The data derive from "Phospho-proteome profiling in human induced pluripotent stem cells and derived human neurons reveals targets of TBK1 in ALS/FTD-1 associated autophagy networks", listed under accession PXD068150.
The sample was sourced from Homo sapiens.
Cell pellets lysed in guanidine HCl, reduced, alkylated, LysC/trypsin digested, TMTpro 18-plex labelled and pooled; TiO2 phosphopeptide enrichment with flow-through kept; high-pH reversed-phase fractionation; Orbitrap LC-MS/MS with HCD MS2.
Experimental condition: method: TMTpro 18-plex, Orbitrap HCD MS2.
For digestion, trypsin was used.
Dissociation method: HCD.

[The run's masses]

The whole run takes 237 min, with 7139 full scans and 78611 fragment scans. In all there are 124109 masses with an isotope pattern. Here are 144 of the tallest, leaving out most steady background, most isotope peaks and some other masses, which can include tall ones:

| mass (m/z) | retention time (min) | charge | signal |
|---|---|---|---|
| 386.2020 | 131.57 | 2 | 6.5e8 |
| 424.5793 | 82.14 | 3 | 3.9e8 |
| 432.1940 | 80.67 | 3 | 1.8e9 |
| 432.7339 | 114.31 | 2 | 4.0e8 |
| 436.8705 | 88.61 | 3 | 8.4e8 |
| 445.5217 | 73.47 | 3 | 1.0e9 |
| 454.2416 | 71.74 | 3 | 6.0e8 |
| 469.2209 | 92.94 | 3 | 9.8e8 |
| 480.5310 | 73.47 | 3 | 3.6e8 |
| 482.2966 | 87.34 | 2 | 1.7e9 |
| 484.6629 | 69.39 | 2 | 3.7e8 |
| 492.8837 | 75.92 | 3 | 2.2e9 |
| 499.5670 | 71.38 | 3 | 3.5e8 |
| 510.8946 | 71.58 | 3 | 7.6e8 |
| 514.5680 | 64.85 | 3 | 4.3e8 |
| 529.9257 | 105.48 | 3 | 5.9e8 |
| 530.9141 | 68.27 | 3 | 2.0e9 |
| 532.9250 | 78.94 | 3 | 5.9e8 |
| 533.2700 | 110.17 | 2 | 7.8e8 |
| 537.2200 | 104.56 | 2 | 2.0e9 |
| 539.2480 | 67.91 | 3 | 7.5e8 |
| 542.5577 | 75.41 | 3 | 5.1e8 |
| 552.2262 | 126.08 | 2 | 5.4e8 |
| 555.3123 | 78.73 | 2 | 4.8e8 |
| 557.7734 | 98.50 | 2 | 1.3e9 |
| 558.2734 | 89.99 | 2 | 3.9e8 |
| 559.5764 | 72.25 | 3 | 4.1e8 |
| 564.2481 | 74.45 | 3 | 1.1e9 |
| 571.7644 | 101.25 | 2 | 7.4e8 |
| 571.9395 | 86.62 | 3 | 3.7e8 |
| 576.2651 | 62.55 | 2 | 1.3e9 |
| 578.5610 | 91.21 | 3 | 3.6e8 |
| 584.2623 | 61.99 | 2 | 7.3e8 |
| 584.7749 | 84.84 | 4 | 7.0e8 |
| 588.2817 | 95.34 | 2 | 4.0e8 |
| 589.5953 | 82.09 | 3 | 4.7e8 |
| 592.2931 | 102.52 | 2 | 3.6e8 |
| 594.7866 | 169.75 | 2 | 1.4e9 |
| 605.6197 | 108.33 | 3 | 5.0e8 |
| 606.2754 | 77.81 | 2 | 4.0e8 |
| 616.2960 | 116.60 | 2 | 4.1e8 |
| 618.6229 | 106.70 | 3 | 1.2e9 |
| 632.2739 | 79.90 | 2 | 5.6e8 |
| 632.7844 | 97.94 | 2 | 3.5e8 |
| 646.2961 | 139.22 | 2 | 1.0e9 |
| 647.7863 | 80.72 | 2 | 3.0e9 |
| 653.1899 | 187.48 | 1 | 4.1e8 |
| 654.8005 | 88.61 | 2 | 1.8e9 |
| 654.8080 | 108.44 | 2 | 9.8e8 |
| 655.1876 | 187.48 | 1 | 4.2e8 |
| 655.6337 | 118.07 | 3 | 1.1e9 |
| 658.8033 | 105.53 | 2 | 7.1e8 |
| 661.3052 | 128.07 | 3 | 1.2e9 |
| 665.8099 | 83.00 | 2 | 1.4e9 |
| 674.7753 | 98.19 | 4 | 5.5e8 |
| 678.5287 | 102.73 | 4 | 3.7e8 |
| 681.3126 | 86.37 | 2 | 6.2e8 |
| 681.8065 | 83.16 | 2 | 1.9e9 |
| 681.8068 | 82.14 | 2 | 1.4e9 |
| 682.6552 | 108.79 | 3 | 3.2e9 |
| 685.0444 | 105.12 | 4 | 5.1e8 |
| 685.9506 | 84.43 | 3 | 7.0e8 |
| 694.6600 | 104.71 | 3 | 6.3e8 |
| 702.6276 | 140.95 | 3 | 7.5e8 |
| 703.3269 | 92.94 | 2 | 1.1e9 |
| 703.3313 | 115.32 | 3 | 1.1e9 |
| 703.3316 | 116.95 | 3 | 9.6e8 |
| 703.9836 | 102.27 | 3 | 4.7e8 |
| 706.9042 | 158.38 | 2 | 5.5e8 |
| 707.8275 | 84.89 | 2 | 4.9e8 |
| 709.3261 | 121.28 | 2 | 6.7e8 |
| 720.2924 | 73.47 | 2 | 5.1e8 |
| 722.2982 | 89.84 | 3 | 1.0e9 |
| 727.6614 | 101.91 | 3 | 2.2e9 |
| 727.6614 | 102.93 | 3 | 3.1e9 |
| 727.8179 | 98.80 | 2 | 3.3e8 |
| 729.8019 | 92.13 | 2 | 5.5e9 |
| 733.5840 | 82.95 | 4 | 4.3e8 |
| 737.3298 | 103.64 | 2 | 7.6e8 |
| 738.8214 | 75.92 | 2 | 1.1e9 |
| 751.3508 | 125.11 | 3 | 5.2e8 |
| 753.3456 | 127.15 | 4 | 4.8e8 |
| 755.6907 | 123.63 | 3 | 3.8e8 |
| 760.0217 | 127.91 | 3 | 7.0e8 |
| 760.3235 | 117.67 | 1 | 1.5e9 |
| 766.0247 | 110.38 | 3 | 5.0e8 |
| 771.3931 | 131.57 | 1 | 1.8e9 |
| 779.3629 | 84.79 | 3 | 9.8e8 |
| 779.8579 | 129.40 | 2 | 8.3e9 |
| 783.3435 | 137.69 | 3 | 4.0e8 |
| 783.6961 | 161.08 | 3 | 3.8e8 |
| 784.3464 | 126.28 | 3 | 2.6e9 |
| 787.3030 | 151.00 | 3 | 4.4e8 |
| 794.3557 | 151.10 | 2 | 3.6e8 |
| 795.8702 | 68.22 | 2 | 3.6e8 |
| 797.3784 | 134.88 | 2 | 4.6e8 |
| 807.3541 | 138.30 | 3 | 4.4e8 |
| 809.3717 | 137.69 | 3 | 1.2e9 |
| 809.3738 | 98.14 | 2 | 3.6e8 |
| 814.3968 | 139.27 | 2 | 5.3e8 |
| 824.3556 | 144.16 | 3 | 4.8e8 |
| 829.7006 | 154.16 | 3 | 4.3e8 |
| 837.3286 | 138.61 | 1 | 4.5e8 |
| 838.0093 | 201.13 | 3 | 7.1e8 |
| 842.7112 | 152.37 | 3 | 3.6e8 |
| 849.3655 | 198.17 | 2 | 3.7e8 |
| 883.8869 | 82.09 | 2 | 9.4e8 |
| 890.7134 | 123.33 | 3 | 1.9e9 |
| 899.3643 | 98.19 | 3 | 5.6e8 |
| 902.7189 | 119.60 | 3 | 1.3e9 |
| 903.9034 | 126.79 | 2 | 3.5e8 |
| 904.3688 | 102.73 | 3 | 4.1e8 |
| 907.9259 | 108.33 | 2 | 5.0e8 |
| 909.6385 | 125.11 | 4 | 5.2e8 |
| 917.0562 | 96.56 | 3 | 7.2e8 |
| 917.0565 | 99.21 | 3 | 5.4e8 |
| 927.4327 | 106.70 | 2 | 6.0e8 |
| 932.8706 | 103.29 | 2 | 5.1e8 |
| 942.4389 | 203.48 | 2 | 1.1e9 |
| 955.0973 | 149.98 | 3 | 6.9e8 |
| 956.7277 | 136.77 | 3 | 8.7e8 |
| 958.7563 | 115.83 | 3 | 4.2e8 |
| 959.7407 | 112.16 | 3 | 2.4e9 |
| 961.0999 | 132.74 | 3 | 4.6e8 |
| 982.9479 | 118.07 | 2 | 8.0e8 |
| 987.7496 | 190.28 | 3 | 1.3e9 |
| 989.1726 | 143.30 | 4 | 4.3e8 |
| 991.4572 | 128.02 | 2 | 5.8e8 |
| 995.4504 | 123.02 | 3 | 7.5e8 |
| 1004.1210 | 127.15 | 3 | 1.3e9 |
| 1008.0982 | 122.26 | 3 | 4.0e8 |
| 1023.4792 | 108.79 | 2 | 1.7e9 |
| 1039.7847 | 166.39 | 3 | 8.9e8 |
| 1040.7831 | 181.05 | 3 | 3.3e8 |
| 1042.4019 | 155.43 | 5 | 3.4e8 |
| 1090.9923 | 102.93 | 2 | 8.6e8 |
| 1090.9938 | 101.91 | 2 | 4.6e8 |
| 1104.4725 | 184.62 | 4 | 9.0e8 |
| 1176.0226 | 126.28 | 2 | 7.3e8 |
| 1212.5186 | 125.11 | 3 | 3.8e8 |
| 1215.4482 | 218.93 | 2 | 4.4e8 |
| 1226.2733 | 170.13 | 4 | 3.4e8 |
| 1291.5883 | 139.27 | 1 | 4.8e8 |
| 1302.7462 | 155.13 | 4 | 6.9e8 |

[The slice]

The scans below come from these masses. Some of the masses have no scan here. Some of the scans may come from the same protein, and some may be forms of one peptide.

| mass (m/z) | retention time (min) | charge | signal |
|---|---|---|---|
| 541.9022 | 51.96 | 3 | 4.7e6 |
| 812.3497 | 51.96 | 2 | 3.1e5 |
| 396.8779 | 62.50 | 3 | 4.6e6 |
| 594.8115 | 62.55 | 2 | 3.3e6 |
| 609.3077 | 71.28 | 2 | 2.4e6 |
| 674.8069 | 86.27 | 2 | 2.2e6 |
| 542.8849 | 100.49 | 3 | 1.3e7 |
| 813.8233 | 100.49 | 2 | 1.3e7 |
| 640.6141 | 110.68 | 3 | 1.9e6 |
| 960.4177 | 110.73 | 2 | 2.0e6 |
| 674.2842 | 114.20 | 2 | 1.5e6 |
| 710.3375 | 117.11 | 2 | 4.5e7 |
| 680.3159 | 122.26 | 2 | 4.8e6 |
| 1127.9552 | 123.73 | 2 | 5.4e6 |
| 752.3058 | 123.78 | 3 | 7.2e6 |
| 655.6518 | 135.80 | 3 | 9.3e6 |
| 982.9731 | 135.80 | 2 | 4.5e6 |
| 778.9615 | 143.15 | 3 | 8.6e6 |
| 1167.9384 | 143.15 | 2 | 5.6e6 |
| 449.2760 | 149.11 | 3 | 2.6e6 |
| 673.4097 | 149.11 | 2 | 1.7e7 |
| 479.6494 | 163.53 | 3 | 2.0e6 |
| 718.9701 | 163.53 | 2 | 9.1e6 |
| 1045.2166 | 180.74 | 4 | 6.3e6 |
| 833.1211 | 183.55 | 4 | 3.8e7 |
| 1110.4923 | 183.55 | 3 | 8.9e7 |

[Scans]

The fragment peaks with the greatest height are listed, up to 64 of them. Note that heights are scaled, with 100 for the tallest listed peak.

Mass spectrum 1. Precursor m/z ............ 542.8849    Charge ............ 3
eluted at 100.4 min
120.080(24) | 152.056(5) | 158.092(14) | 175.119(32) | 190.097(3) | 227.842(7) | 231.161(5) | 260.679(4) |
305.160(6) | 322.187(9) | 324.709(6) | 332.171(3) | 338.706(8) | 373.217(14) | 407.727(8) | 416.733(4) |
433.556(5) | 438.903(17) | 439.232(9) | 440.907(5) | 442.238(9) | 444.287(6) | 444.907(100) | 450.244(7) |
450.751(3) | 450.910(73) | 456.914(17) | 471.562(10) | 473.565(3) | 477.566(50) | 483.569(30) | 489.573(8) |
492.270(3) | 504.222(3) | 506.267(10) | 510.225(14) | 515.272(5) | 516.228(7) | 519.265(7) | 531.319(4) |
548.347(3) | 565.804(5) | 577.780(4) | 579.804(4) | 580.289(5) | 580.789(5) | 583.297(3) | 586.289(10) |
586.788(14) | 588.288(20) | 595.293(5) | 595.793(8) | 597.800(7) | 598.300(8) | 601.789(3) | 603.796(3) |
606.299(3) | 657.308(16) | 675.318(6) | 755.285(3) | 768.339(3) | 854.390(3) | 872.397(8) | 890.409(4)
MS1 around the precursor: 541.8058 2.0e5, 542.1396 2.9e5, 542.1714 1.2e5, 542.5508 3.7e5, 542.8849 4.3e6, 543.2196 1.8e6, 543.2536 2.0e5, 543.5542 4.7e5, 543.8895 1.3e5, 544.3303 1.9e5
Annotated peaks: 120.080 = F immonium | 158.092 = y1-17 | 175.119 = y1 | 231.161 = b1(2+) | 305.160 = y2-17 | 322.187 = y2 | 338.706 = b3(2+) | 373.217 = b4-98(2+) | 450.244 = y3 | 510.225 = precursor-98(3+) | 519.265 = y4-98 | 531.319 = b2-17 | 548.347 = b2
Likeliest peptide: [TMTpro]-RSQS[Phospho]S[Phospho]S[Phospho]QFR (confidence 99%)
Source protein: Serine/threonine-protein phosphatase 2A 56 kDa regulatory subunit epsilon isoform (PPP2R5E, Q16537)

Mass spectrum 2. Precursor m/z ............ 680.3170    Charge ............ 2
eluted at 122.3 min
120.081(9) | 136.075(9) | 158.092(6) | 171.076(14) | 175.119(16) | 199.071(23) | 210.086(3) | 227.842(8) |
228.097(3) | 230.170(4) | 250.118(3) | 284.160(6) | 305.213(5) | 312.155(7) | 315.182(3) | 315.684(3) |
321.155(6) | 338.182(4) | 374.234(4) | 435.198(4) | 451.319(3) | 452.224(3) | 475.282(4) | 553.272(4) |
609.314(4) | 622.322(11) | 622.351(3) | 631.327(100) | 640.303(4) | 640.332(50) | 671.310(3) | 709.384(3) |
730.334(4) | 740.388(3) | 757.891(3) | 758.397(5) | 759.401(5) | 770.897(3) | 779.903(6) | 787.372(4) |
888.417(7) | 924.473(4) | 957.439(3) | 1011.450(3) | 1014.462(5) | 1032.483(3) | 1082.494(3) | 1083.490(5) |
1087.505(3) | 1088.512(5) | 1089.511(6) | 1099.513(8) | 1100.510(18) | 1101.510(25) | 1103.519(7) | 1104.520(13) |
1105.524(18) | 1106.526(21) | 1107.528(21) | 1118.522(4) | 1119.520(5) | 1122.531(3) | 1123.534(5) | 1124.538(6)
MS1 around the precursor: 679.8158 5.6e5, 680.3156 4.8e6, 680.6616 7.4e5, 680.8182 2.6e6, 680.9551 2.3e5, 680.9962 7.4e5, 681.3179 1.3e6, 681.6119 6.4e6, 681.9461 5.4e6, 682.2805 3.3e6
Annotated peaks: 120.081 = F immonium | 136.075 = Y immonium | 158.092 = y1-17 | 175.119 = y1 | 305.213 = tag ion | 321.155 = y2-17 | 338.182 = y2 | 435.198 = y3-17 | 452.224 = y3 | 475.282 = b2-98 | 553.272 = y4 | 622.351 = b3-98 | 631.327 = precursor-98(2+) | 640.303 = y5 | 671.310 = precursor-18(2+) | 709.384 = b4-98 | 787.372 = y6 | 888.417 = y7 | 924.473 = b6-98
Likeliest peptide: [TMTpro]-S[Phospho]TFSTNYR (confidence 99%)
Source protein: Keratin, type I cytoskeletal 18 (KRT18, P05783) (or a close relative)

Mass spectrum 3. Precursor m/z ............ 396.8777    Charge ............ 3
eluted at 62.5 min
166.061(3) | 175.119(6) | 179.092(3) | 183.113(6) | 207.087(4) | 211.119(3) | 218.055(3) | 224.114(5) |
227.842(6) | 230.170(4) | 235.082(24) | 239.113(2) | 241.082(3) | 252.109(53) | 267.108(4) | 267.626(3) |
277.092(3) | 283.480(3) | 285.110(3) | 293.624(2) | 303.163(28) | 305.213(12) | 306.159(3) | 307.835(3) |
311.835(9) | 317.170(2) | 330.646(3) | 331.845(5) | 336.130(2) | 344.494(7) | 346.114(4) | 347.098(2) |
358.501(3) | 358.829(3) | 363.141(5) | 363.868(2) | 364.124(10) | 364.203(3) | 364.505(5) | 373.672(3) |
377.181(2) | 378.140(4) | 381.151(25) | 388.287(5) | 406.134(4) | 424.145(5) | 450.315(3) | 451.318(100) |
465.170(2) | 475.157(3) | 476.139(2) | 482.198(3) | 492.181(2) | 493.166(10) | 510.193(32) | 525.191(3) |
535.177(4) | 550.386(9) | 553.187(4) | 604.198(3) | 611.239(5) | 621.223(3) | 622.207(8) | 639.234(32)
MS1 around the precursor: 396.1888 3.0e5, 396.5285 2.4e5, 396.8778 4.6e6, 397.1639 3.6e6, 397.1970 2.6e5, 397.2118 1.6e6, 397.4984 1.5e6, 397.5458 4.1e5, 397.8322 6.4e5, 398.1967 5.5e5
Annotated peaks: 224.114 = a2 | 235.082 = b2-17 | 239.113 = int HE-28 | 252.109 = b2 | 267.108 = int HE | 305.213 = tag ion | 363.141 = b3-18 | 364.124 = b3-17 | 381.151 = b3 | 451.318 = y1 | 482.198 = a4 | 492.181 = b4-18 | 493.166 = b4-17 | 510.193 = b4 | 525.191 = int HEEE | 550.386 = y2 | 611.239 = a5 | 621.223 = b5-18 | 622.207 = b5-17 | 639.234 = b5
Likeliest peptide: NHEEEVK[TMTpro] (confidence 98%)
Source protein: Keratin, type I cytoskeletal 18 (KRT18, P05783) (or a close relative)

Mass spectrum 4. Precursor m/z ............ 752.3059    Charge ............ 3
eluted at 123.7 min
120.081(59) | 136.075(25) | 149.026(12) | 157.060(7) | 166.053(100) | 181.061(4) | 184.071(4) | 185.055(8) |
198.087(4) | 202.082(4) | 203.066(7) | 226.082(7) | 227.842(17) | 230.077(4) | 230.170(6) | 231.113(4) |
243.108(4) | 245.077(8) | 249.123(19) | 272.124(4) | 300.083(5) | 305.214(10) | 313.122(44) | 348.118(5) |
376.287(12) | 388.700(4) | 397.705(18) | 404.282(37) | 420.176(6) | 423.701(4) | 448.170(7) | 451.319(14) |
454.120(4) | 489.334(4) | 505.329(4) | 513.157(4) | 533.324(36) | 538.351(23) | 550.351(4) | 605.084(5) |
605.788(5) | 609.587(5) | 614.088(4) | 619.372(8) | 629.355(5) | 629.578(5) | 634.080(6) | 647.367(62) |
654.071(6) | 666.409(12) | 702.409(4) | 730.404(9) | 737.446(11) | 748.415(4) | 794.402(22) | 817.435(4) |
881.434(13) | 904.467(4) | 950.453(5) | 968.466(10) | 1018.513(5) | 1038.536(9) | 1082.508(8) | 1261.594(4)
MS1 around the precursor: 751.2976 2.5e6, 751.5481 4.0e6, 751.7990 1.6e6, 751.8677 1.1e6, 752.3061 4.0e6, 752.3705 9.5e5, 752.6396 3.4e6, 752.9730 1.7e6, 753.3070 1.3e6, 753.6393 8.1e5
Annotated peaks: 120.081 = F immonium | 166.053 = y1 | 184.071 = int SN-18 | 185.055 = int DS-18 | 202.082 = int SN | 203.066 = int DS | 230.077 = int ND | 243.108 = int NQ | 245.077 = int DE | 249.123 = y2-64 | 305.214 = tag ion | 313.122 = y2 | 376.287 = a1 | 404.282 = b1 | 505.329 = a2 | 533.324 = b2 | 619.372 = a3 | 629.355 = b3-18 | 647.367 = b3 | 730.404 = b4-64 | 794.402 = b4 | 817.435 = b5-64 | 881.434 = b5 | 904.467 = b6-64 | 950.453 = b6-18 | 968.466 = b6 | 1018.513 = b7-64 | 1082.508 = b7 | 1261.594 = b9-64
Likeliest peptide: [TMTpro]-VENM[Oxidation]SSNQDGNDSDEFM[Oxidation] (confidence 99%)
Source protein: Coiled-coil domain-containing protein 25 (CCDC25, Q86WR0)

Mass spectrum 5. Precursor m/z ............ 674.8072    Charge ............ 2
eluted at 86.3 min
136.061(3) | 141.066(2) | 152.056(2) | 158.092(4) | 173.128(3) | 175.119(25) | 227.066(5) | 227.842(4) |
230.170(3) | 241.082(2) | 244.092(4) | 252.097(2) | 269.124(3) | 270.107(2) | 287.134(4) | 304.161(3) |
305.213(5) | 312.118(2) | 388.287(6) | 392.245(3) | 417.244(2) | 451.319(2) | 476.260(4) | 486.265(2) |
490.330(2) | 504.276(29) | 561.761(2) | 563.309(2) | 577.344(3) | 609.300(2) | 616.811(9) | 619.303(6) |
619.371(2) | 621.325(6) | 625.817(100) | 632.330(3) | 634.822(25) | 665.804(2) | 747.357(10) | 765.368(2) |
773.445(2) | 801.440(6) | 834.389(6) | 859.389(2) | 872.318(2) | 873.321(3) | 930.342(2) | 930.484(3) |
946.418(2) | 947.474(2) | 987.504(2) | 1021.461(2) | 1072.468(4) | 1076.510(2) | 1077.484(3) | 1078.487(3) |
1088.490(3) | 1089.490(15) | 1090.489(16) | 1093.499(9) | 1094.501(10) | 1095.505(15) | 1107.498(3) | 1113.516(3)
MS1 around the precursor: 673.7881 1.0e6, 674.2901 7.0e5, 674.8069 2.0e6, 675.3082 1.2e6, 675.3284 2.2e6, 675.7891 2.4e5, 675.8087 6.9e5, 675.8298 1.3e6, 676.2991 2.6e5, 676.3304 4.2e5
Annotated peaks: 158.092 = y1-17 | 175.119 = y1 | 287.134 = y2-17 | 304.161 = y2 | 305.213 = tag ion | 392.245 = b1 | 417.244 = y3 | 486.265 = y4-18 | 504.276 = y4 | 563.309 = b3 | 619.303 = y5 | 625.817 = precursor-98(2+) | 632.330 = b4-98 | 665.804 = precursor-18(2+) | 747.357 = b5-98 | 834.389 = b6-98 | 859.389 = y8-98 | 947.474 = b7-98 | 1076.510 = b8-98
Likeliest peptide: [TMTpro]-SGNS[Phospho]DSIER (confidence 98%)
Source protein: Aprataxin (APTX, Q7Z2E3)

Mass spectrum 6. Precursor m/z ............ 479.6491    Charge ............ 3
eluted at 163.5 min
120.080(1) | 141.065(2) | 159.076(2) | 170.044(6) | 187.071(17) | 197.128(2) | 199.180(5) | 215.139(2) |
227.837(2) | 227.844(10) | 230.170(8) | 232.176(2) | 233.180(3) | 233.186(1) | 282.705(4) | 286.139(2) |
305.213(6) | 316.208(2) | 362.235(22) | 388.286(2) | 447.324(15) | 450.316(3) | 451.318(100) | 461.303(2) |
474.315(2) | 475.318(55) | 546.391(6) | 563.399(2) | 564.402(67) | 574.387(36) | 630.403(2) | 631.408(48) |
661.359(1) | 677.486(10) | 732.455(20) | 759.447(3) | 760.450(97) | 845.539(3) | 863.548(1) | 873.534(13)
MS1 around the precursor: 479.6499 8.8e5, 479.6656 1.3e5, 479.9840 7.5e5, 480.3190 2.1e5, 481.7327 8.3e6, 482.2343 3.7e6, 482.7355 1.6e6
Annotated peaks: 159.076 = int GE-28 | 187.071 = int GE | 282.705 = y2(2+) | 286.139 = int VGE | 305.213 = tag ion | 362.235 = b1 | 447.324 = a2 | 451.318 = y1 | 475.318 = b2 | 546.391 = a3 | 564.402 = y2 | 574.387 = b3 | 631.408 = b4 | 677.486 = y3 | 732.455 = a5 | 760.450 = b5 | 845.539 = y5-18 | 863.548 = y5 | 873.534 = b6
Likeliest peptide: [TMTpro]-GLVGEIIK[TMTpro] (confidence 99%)
Source protein: Nucleoside diphosphate kinase A (NME1, P15531) (or a close relative)

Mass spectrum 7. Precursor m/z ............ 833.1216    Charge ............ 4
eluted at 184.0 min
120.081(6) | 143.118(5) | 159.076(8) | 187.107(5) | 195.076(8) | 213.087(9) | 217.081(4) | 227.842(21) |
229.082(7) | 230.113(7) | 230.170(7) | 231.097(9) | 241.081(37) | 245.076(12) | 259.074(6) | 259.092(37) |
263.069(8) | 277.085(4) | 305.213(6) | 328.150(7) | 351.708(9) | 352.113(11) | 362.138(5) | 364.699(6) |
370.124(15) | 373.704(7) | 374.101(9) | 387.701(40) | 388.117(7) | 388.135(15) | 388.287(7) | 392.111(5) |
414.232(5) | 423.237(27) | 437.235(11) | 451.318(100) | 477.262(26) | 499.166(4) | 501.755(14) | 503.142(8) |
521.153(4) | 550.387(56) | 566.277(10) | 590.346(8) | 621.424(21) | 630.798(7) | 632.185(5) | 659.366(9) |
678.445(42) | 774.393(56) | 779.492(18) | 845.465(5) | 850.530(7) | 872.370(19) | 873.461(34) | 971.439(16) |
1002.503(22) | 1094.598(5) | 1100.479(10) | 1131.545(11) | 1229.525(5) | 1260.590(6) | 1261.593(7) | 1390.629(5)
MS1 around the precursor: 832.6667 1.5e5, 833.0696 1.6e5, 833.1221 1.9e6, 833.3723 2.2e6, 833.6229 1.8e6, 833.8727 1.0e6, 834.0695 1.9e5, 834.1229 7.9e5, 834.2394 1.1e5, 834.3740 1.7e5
Annotated peaks: 159.076 = int TG | 217.081 = int DE-28 | 230.113 = int ATG | 231.097 = int EE-28 | 241.081 = int EE-18 | 245.076 = int DE | 259.074 = int EM[Oxidation]-18 | 259.092 = int EE | 263.069 = int M[Oxidation]D | 277.085 = int EM[Oxidation] | 305.213 = tag ion | 362.138 = int M[Oxidation]DV | 370.124 = int EEE-18 | 374.101 = int EM[Oxidation]D-18 | 388.135 = int EEE | 392.111 = int EM[Oxidation]D | 451.318 = y1 | 477.262 = b2 | 521.153 = int EEM[Oxidation]D | 550.387 = y2 | 590.346 = b3 | 621.424 = y3 | 659.366 = b4-98 | 678.445 = y4 | 774.393 = b5-98 | 779.492 = y5 | 850.530 = y6 | 872.370 = b5 | 873.461 = b6-98 | 971.439 = b6 | 1002.503 = b7-98 | 1094.598 = y8 | 1100.479 = b7 | 1131.545 = b8-98 | 1229.525 = b8 | 1260.590 = b9-98 | 1261.593 = b9-98 isotope
Likeliest peptide: [TMTpro]-GDLS[Phospho]DVEEEEEEEM[Oxidation]DVDEATGAVK[TMTpro] (confidence 99%)
Source protein: Paired amphipathic helix protein Sin3a (SIN3A, Q96ST3)

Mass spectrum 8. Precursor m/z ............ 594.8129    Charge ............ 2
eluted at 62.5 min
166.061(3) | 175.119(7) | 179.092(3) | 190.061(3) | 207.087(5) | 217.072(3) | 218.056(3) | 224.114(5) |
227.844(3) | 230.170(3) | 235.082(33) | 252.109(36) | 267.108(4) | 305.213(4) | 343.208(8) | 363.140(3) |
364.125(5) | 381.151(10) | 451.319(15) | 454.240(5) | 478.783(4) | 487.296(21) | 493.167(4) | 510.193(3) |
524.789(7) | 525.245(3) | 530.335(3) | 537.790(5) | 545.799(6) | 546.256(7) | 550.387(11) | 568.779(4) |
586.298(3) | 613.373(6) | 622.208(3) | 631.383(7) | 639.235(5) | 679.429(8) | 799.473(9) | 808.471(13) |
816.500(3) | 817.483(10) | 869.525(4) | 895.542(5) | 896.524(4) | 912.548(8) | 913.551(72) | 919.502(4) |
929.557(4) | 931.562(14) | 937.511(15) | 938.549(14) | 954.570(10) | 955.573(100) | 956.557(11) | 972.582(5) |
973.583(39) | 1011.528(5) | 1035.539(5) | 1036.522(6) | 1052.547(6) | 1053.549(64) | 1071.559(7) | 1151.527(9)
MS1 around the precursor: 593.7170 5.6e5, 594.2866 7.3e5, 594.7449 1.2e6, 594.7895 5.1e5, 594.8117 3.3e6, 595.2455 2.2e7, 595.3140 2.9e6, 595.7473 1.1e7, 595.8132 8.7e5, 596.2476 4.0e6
The same neutral mass as scan 3, in a different charge state and at about the same time. Recurring here: scan 3's b2, b3, b4, b5, y1 and y2.
Annotated peaks: 224.114 = a2 | 235.082 = b2-17 | 252.109 = b2 | 305.213 = tag ion | 363.140 = b3-18 | 364.125 = b3-17 | 381.151 = b3 | 451.319 = y1 | 493.167 = b4-17 | 510.193 = b4 | 537.790 = y6(2+) | 550.387 = y2 | 586.298 = precursor-17(2+) | 622.208 = b5-17 | 639.235 = b5 | 679.429 = y3 | 808.471 = y4 | 919.502 = y5-18 | 937.511 = y5
Likeliest peptide: NHEEEVK[TMTpro] (confidence 99%)
Source protein: Keratin, type I cytoskeletal 18 (KRT18, P05783) (or a close relative)

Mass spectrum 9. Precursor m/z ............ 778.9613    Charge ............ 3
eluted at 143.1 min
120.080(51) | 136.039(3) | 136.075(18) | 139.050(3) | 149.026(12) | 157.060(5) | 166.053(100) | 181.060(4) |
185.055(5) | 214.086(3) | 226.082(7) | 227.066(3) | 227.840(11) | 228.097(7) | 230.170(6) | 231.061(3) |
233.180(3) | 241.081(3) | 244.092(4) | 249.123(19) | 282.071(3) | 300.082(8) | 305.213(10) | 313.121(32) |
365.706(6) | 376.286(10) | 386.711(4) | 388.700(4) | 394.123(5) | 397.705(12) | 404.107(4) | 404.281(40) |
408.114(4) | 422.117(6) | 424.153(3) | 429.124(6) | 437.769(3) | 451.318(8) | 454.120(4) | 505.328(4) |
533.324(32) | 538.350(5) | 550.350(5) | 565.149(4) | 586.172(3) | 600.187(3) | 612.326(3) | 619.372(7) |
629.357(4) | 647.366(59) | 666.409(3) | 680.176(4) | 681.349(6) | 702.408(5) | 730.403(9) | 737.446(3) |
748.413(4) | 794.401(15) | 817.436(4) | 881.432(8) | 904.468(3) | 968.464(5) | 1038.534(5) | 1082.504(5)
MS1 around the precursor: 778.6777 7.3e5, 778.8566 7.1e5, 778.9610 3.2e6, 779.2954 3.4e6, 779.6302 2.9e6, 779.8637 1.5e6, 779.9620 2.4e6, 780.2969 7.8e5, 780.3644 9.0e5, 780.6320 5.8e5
Compared with scan 4, the neutral mass is about 79.97 Da heavier. The peaks in common include that scan's b2, b3, b4, b5, b6, b7, y1 and y2.
Annotated peaks: 120.080 = F immonium | 166.053 = y1 | 226.082 = int EN-18 | 244.092 = int EN | 249.123 = y2-64 | 305.213 = tag ion | 313.121 = y2 | 376.286 = a1 | 404.281 = b1 | 424.153 = y3-18 | 505.328 = a2 | 533.324 = b2 | 619.372 = a3 | 629.357 = b3-18 | 647.366 = b3 | 730.403 = b4-64 | 794.401 = b4 | 817.436 = b5-64 | 881.432 = b5 | 904.468 = b6-64 | 968.464 = b6 | 1082.504 = b7
Likeliest peptide: [TMTpro]-VENM[Oxidation]SSNQDGNDS[Phospho]DEFM[Oxidation] (confidence 99%)
Source protein: Coiled-coil domain-containing protein 25 (CCDC25, Q86WR0)

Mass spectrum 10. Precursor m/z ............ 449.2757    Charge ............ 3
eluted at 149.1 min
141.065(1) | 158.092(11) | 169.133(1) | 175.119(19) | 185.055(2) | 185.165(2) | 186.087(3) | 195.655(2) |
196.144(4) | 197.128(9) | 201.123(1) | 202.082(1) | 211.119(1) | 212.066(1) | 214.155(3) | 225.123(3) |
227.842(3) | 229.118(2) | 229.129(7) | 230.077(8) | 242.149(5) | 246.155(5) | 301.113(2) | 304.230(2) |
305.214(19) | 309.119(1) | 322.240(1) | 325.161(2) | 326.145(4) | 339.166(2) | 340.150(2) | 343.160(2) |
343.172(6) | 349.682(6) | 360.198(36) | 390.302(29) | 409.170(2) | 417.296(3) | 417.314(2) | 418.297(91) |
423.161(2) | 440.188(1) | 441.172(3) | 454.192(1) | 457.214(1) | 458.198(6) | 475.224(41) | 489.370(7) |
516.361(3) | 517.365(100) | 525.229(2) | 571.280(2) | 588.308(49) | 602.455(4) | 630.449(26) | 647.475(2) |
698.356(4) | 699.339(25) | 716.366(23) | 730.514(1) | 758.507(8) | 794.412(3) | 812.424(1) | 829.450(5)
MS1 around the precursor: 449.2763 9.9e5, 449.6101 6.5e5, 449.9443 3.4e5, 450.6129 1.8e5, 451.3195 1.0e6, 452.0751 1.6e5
Annotated peaks: 158.092 = y1-17 | 175.119 = y1 | 186.087 = int NA | 201.123 = int ID-28 | 202.082 = int DN-28 | 214.155 = int LQ-28 | 229.118 = int ID | 229.129 = y2-17 | 230.077 = int DN | 242.149 = int LQ | 246.155 = y2 | 301.113 = int DNA | 305.214 = tag ion | 343.160 = int IDN | 343.172 = y3-17 | 349.682 = y6-18(2+) | 360.198 = y3 | 390.302 = a1 | 418.297 = b1 | 457.214 = y4-18 | 458.198 = y4-17 | 475.224 = y4 | 489.370 = a2 | 517.365 = b2 | 571.280 = y5-17 | 588.308 = y5 | 602.455 = a3 | 630.449 = b3 | 698.356 = y6-18 | 699.339 = y6-17 | 716.366 = y6 | 730.514 = a4 | 758.507 = b4 | 812.424 = y7-17 | 829.450 = y7
Likeliest peptide: [TMTpro]-IVLQIDNAR (confidence 99%)
Source protein: Keratin, type I cytoskeletal 18 (KRT18, P05783) (or a close relative)

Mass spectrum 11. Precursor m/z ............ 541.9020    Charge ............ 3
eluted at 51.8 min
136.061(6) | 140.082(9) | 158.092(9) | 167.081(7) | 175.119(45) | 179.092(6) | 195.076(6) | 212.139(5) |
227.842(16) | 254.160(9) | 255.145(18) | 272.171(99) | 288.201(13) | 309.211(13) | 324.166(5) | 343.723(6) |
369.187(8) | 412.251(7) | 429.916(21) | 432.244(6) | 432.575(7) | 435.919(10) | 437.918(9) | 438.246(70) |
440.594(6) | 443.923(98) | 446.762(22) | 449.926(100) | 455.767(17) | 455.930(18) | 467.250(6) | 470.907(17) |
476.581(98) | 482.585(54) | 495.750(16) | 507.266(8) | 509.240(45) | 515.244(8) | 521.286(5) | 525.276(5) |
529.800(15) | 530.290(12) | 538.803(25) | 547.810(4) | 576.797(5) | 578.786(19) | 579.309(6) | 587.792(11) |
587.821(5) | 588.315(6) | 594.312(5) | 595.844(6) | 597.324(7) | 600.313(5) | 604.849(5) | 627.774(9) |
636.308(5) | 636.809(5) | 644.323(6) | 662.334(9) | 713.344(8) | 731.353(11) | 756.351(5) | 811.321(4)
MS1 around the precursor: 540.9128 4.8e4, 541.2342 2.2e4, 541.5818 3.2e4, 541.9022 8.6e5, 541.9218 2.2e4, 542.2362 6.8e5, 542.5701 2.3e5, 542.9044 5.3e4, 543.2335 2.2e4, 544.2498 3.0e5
Annotated peaks: 158.092 = y1-17 | 175.119 = y1 | 254.160 = y2-18 | 255.145 = y2-17 | 272.171 = y2 | 309.211 = b2(2+) | 343.723 = b3-98(2+) | 412.251 = b4-98(2+) | 438.246 = y4-98 | 495.750 = b5-98(2+) | 509.240 = precursor-98(3+) | 627.774 = b7-98(2+)
Likeliest peptide: [TMTpro]-RRS[Phospho]HS[Phospho]PS[Phospho]PR (confidence 98%)
Source protein: Zinc finger protein 638 (ZNF638, Q14966)

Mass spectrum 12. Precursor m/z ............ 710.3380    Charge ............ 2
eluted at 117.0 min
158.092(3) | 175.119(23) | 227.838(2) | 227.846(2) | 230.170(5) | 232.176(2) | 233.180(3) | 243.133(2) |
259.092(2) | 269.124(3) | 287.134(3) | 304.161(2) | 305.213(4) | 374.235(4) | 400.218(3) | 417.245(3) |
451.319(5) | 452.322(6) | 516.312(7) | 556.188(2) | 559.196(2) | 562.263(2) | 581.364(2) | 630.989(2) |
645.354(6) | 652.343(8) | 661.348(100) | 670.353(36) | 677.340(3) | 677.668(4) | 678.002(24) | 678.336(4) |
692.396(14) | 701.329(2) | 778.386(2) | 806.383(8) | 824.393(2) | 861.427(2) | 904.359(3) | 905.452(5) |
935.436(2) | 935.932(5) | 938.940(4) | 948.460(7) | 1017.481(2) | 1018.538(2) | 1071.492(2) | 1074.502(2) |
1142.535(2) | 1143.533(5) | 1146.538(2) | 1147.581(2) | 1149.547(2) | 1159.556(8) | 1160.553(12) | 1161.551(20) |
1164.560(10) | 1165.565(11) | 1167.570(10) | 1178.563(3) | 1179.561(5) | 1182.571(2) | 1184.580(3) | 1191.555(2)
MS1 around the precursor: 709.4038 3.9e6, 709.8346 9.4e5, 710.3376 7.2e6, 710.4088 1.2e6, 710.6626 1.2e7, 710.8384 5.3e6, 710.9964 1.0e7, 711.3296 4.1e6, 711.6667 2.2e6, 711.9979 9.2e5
Annotated peaks: 158.092 = y1-17 | 175.119 = y1 | 243.133 = int LE | 259.092 = int EE | 287.134 = y2-17 | 304.161 = y2 | 305.213 = tag ion | 400.218 = y3-17 | 417.245 = y3 | 516.312 = y4 | 645.354 = y5 | 661.348 = precursor-98(2+) | 677.340 = b4-98 | 701.329 = precursor-18(2+) | 806.383 = b5-98 | 861.427 = y7 | 904.359 = b5 | 905.452 = b6-98 | 948.460 = y8 | 1018.538 = b7-98 | 1147.581 = b8-98
Likeliest peptide: [TMTpro]-S[Phospho]SSEEVLER (confidence 98%)
Source protein: Sodium/hydrogen exchanger 7 (SLC9A7, Q96T83)

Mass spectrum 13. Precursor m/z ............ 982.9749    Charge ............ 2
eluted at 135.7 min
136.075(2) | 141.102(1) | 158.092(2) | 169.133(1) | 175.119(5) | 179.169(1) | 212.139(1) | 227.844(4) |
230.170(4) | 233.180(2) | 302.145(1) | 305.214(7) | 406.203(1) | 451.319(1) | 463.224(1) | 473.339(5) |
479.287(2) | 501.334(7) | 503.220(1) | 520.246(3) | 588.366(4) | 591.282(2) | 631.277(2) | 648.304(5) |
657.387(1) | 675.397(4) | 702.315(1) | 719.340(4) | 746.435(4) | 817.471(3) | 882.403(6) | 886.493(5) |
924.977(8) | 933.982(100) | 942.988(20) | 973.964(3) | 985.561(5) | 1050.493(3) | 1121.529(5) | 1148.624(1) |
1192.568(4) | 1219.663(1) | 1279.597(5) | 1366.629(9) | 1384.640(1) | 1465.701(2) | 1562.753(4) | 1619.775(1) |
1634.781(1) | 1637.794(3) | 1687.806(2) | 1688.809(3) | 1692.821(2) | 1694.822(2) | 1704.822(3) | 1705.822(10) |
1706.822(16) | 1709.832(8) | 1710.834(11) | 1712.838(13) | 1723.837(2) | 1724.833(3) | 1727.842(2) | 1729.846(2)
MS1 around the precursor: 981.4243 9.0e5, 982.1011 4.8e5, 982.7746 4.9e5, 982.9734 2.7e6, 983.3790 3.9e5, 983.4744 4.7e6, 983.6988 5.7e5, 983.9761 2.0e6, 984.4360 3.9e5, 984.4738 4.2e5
Annotated peaks: 136.075 = Y immonium | 158.092 = y1-17 | 175.119 = y1 | 302.145 = y3-17 | 305.214 = tag ion | 406.203 = y4 | 463.224 = y5 | 473.339 = a2 | 501.334 = b2 | 503.220 = y6-17 | 520.246 = y6 | 588.366 = b3 | 591.282 = y7 | 631.277 = y8-17 | 648.304 = y8 | 657.387 = b4-18 | 675.397 = b4 | 702.315 = y9-17 | 719.340 = y9 | 746.435 = b5 | 817.471 = b6 | 882.403 = y10 | 886.493 = b7-98 | 933.982 = precursor-98(2+) | 973.964 = precursor-18(2+) | 985.561 = b8-98 | 1050.493 = y12-98 | 1121.529 = y13-98 | 1148.624 = b9-98 | 1192.568 = y14-98 | 1219.663 = b10-98 | 1279.597 = y15-98 | 1366.629 = y16-98 | 1465.701 = y17-98
Likeliest peptide: [TMTpro]-PVSSAAS[Phospho]VYAGAGGSGSR (confidence 99%)
Source protein: Keratin, type I cytoskeletal 18 (KRT18, P05783) (or a close relative)

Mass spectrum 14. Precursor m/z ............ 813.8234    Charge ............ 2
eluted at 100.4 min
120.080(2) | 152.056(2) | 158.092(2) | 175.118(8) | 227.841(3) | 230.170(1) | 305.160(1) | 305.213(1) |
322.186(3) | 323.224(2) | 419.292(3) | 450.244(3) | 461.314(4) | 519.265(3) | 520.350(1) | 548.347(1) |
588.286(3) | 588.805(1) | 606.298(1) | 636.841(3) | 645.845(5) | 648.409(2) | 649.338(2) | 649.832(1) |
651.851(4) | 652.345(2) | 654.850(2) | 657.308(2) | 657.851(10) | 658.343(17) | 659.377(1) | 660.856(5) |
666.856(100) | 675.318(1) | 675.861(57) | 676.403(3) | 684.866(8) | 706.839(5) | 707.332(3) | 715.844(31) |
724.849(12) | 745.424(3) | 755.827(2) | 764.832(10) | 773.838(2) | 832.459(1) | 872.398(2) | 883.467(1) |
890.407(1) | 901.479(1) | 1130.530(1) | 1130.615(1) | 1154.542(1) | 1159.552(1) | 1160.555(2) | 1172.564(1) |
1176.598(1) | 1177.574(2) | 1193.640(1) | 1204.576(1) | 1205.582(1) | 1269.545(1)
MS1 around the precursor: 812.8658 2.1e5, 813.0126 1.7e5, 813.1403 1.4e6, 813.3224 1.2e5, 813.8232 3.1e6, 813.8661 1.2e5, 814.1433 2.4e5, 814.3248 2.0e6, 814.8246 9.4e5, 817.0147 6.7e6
Same neutral mass as scan 1, at another charge and at about the same time. Shared peaks include scan 1's b2, y1, y2 and y3.
Annotated peaks: 120.080 = F immonium | 158.092 = y1-17 | 175.118 = y1 | 305.160 = y2-17 | 305.213 = tag ion | 322.186 = y2 | 450.244 = y3 | 461.314 = b1 | 519.265 = y4-98 | 520.350 = a2 | 548.347 = b2 | 648.409 = a3 | 659.377 = b3-17 | 676.403 = b3 | 745.424 = b4-98 | 764.832 = precursor-98(2+)
Likeliest peptide: [TMTpro]-RSQS[Phospho]S[Phospho]S[Phospho]QFR (confidence 90%)
Source protein: Serine/threonine-protein phosphatase 2A 56 kDa regulatory subunit epsilon isoform (PPP2R5E, Q16537)

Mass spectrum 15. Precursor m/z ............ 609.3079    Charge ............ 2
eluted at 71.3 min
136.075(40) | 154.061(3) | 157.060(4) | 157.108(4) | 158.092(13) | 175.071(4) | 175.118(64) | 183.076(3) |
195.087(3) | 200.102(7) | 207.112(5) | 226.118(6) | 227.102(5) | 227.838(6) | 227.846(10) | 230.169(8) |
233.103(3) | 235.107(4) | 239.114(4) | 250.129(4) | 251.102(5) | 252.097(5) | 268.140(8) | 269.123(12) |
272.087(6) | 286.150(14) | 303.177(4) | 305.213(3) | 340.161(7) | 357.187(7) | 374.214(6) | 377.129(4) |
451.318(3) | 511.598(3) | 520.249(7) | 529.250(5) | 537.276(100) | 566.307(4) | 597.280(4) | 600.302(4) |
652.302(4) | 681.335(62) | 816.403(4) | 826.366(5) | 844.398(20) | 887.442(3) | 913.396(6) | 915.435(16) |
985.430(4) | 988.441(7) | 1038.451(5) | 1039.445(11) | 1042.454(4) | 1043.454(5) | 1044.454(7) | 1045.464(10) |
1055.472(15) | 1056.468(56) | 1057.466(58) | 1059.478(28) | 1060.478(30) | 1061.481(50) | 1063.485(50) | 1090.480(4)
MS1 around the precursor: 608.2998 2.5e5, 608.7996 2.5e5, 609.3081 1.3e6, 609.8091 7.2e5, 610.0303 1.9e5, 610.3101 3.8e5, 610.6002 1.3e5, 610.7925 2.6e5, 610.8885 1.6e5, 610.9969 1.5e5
Annotated peaks: 136.075 = Y immonium | 157.060 = int SS-18 | 157.108 = y1-18 | 158.092 = y1-17 | 175.071 = int SS | 175.118 = y1 | 200.102 = int AQ | 207.112 = int YA-28 | 235.107 = int YA | 286.150 = y2-17 | 303.177 = y2 | 305.213 = tag ion | 357.187 = y3-17 | 374.214 = y3 | 520.249 = y4-17 | 537.276 = y4 | 566.307 = b3 | 600.302 = precursor-18(2+) | 652.302 = y5 | 681.335 = b4 | 816.403 = a5 | 826.366 = y7 | 844.398 = b5 | 887.442 = a6 | 915.435 = b6
Likeliest peptide: [TMTpro]-SSSDYAQR (confidence 99%)
Source protein: POU domain, class 5, transcription factor 1 (POU5F1, Q01860) (or a close relative)

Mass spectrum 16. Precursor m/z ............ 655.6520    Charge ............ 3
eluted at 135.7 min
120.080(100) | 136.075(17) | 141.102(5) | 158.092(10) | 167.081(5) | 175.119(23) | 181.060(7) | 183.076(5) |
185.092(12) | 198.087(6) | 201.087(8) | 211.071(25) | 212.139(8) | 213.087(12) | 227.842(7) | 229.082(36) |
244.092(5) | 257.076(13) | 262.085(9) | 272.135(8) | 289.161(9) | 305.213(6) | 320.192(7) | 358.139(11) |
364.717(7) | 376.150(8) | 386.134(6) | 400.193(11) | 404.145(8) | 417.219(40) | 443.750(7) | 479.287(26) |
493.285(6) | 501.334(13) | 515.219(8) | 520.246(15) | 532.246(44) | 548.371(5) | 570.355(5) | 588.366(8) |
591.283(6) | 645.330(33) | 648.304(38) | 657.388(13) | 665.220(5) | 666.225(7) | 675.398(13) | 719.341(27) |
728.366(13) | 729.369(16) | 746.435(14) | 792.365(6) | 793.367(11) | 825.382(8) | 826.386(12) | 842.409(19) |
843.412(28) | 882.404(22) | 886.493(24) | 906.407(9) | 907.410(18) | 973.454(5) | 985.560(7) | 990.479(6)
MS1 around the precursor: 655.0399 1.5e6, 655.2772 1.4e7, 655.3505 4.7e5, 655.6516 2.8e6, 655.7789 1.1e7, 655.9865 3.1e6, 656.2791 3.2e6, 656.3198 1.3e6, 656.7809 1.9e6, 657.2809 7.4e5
Same neutral mass as scan 13, at another charge and at about the same time. Shared peaks include scan 13's b4, b5, y1, y6, y7, y8, y9 and y10.
Annotated peaks: 136.075 = Y immonium | 158.092 = y1-17 | 175.119 = y1 | 305.213 = tag ion | 501.334 = b2 | 520.246 = y6 | 570.355 = b3-18 | 588.366 = b3 | 591.283 = y7 | 648.304 = y8 | 657.388 = b4-18 | 675.398 = b4 | 719.341 = y9 | 746.435 = b5 | 882.404 = y10 | 886.493 = b7-98 | 985.560 = b8-98
Likeliest peptide: [TMTpro]-PVSSAAS[Phospho]VYAGAGGSGSR (confidence 98%)
Source protein: Keratin, type I cytoskeletal 18 (KRT18, P05783) (or a close relative)

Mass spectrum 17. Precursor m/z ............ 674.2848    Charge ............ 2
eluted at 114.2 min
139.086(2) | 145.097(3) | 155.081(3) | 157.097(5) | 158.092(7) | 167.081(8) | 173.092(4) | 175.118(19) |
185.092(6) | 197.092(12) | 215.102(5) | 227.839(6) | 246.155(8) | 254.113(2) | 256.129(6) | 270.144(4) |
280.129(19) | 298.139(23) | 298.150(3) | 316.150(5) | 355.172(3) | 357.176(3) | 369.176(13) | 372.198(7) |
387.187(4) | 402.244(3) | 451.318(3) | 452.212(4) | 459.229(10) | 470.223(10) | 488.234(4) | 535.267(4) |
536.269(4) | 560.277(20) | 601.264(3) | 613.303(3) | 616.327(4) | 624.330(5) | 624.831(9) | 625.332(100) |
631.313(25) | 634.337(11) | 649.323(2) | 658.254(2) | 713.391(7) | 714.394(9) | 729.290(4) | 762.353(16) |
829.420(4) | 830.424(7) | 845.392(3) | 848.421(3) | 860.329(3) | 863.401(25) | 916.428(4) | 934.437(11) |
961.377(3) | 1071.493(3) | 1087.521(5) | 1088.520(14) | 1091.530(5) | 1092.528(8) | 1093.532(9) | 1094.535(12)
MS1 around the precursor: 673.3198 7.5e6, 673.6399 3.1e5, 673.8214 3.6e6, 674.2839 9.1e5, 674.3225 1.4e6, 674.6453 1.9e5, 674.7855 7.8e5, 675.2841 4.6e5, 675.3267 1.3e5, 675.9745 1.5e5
Annotated peaks: 145.097 = int TA-28 | 155.081 = int TA-18 | 158.092 = y1-17 | 173.092 = int TA | 175.118 = y1 | 197.092 = b2-18 | 215.102 = b2 | 246.155 = y2 | 298.139 = b3-18 | 316.150 = b3 | 369.176 = b4-18 | 372.198 = y4-98 | 387.187 = b4 | 459.229 = y5-98 | 470.223 = b5-18 | 488.234 = b5 | 560.277 = y6-98 | 601.264 = b6-18 | 631.313 = y7-98 | 658.254 = y6 | 729.290 = y7 | 762.353 = y8-98 | 860.329 = y8 | 863.401 = y9-98 | 934.437 = y10-98 | 961.377 = y9
Likeliest peptide: [Acetyl]-ATTATMATSGS[Phospho]AR (confidence 65%) or [Acetyl]-ATTATMATS[Phospho]GSAR (confidence 30%)
Source protein: Eukaryotic initiation factor 4A-III (EIF4A3, P38919)

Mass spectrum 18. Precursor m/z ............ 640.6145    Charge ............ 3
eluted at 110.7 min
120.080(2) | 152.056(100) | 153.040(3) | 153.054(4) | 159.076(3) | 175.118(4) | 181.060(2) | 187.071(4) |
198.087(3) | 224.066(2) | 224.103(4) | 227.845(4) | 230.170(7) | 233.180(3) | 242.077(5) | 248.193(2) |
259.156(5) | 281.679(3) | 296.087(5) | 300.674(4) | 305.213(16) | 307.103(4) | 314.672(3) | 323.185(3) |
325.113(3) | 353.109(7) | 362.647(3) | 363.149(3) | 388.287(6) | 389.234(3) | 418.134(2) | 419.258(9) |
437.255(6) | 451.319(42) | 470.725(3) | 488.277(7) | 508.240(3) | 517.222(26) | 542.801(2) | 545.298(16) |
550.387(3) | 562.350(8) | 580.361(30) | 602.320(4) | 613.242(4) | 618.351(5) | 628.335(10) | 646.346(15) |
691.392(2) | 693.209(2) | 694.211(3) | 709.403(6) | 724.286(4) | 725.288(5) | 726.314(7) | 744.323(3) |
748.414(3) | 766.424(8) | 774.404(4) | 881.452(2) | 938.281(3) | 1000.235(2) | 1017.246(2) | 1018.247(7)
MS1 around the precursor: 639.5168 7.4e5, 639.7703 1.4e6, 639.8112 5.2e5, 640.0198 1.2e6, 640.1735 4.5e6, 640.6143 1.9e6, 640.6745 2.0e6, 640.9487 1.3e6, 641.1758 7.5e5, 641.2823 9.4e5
Annotated peaks: 281.679 = y2-18(2+) | 305.213 = tag ion | 419.258 = b1 | 451.319 = y1 | 488.277 = b2-98 | 545.298 = b3-98 | 562.350 = y2-18 | 580.361 = y2 | 646.346 = b4-98 | 691.392 = y3-18 | 709.403 = y3 | 726.314 = b4-18 | 744.323 = b4 | 748.414 = y4-18 | 766.424 = y4 | 774.404 = b5-98 | 881.452 = y5
Likeliest peptide: [TMTpro]-NS[Phospho]GTQS[Phospho]DGEEK[TMTpro] (confidence 98%)
Source protein: LLGL scribble cell polarity complex component 2 (LLGL2, Q6P1M3)

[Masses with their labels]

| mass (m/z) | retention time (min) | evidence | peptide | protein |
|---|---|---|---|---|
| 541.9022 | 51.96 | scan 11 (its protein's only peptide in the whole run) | [TMTpro]-RRS[Phospho]HS[Phospho]PS[Phospho]PR | ZNF638 (rests on one peptide) |
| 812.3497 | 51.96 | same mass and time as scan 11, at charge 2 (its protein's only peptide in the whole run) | [TMTpro]-RRS[Phospho]HS[Phospho]PS[Phospho]PR | ZNF638 (rests on one peptide) |
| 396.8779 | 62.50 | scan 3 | NHEEEVK[TMTpro] | KRT18 (or a close relative) |
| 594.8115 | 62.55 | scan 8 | NHEEEVK[TMTpro] | KRT18 (or a close relative) |
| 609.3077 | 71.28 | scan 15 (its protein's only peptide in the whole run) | [TMTpro]-SSSDYAQR | POU5F1 (or a close relative) (rests on one peptide) |
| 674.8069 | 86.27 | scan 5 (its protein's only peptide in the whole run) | [TMTpro]-SGNS[Phospho]DSIER | APTX (rests on one peptide) |
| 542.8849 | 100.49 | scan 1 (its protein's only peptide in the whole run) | [TMTpro]-RSQS[Phospho]S[Phospho]S[Phospho]QFR | PPP2R5E (rests on one peptide) |
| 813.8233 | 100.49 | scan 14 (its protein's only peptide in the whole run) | [TMTpro]-RSQS[Phospho]S[Phospho]S[Phospho]QFR | PPP2R5E (rests on one peptide) |
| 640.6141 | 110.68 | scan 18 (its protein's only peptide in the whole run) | [TMTpro]-NS[Phospho]GTQS[Phospho]DGEEK[TMTpro] | LLGL2 (rests on one peptide) |
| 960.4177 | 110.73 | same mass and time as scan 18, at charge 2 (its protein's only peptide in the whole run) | [TMTpro]-NS[Phospho]GTQS[Phospho]DGEEK[TMTpro] | LLGL2 (rests on one peptide) |
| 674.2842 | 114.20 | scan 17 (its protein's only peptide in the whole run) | [Acetyl]-ATTATMATSGS[Phospho]AR (site uncertain) | EIF4A3 (rests on one peptide) |
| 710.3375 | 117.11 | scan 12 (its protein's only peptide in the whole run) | [TMTpro]-S[Phospho]SSEEVLER | SLC9A7 (rests on one peptide) |
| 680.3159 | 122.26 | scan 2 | [TMTpro]-S[Phospho]TFSTNYR | KRT18 (or a close relative) |
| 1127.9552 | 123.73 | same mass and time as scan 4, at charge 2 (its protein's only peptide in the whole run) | [TMTpro]-VENM[Oxidation]SSNQDGNDSDEFM[Oxidation] | CCDC25 (rests on one peptide) |
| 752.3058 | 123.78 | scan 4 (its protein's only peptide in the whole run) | [TMTpro]-VENM[Oxidation]SSNQDGNDSDEFM[Oxidation] | CCDC25 (rests on one peptide) |
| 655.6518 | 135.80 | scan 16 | [TMTpro]-PVSSAAS[Phospho]VYAGAGGSGSR | KRT18 (or a close relative) |
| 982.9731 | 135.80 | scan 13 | [TMTpro]-PVSSAAS[Phospho]VYAGAGGSGSR | KRT18 (or a close relative) |
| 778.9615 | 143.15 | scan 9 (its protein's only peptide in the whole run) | [TMTpro]-VENM[Oxidation]SSNQDGNDS[Phospho]DEFM[Oxidation] | CCDC25 (rests on one peptide) |
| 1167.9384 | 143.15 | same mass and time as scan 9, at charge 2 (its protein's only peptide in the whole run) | [TMTpro]-VENM[Oxidation]SSNQDGNDS[Phospho]DEFM[Oxidation] | CCDC25 (rests on one peptide) |
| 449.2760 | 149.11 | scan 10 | [TMTpro]-IVLQIDNAR | KRT18 (or a close relative) |
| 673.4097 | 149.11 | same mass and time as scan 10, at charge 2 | [TMTpro]-IVLQIDNAR | KRT18 (or a close relative) |
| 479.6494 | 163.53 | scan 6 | [TMTpro]-GLVGEIIK[TMTpro] | NME1 (or a close relative) |
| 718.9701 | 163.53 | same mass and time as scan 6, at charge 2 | [TMTpro]-GLVGEIIK[TMTpro] | NME1 (or a close relative) |
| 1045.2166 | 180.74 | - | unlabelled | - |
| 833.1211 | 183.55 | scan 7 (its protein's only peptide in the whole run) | [TMTpro]-GDLS[Phospho]DVEEEEEEEM[Oxidation]DVDEATGAVK[TMTpro] | SIN3A (rests on one peptide) |
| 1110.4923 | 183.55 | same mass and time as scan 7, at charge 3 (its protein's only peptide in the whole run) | [TMTpro]-GDLS[Phospho]DVEEEEEEEM[Oxidation]DVDEATGAVK[TMTpro] | SIN3A (rests on one peptide) |

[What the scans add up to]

- Scans 2, 3, 8, 10, 13 and 16: 4 peptides of Keratin, type I cytoskeletal 18 (KRT18, P05783). These scans cover residues 7-14, 28-45, 150-158 and 216-222 of its 430 residues. 1 of the peptides could also come from a close relative.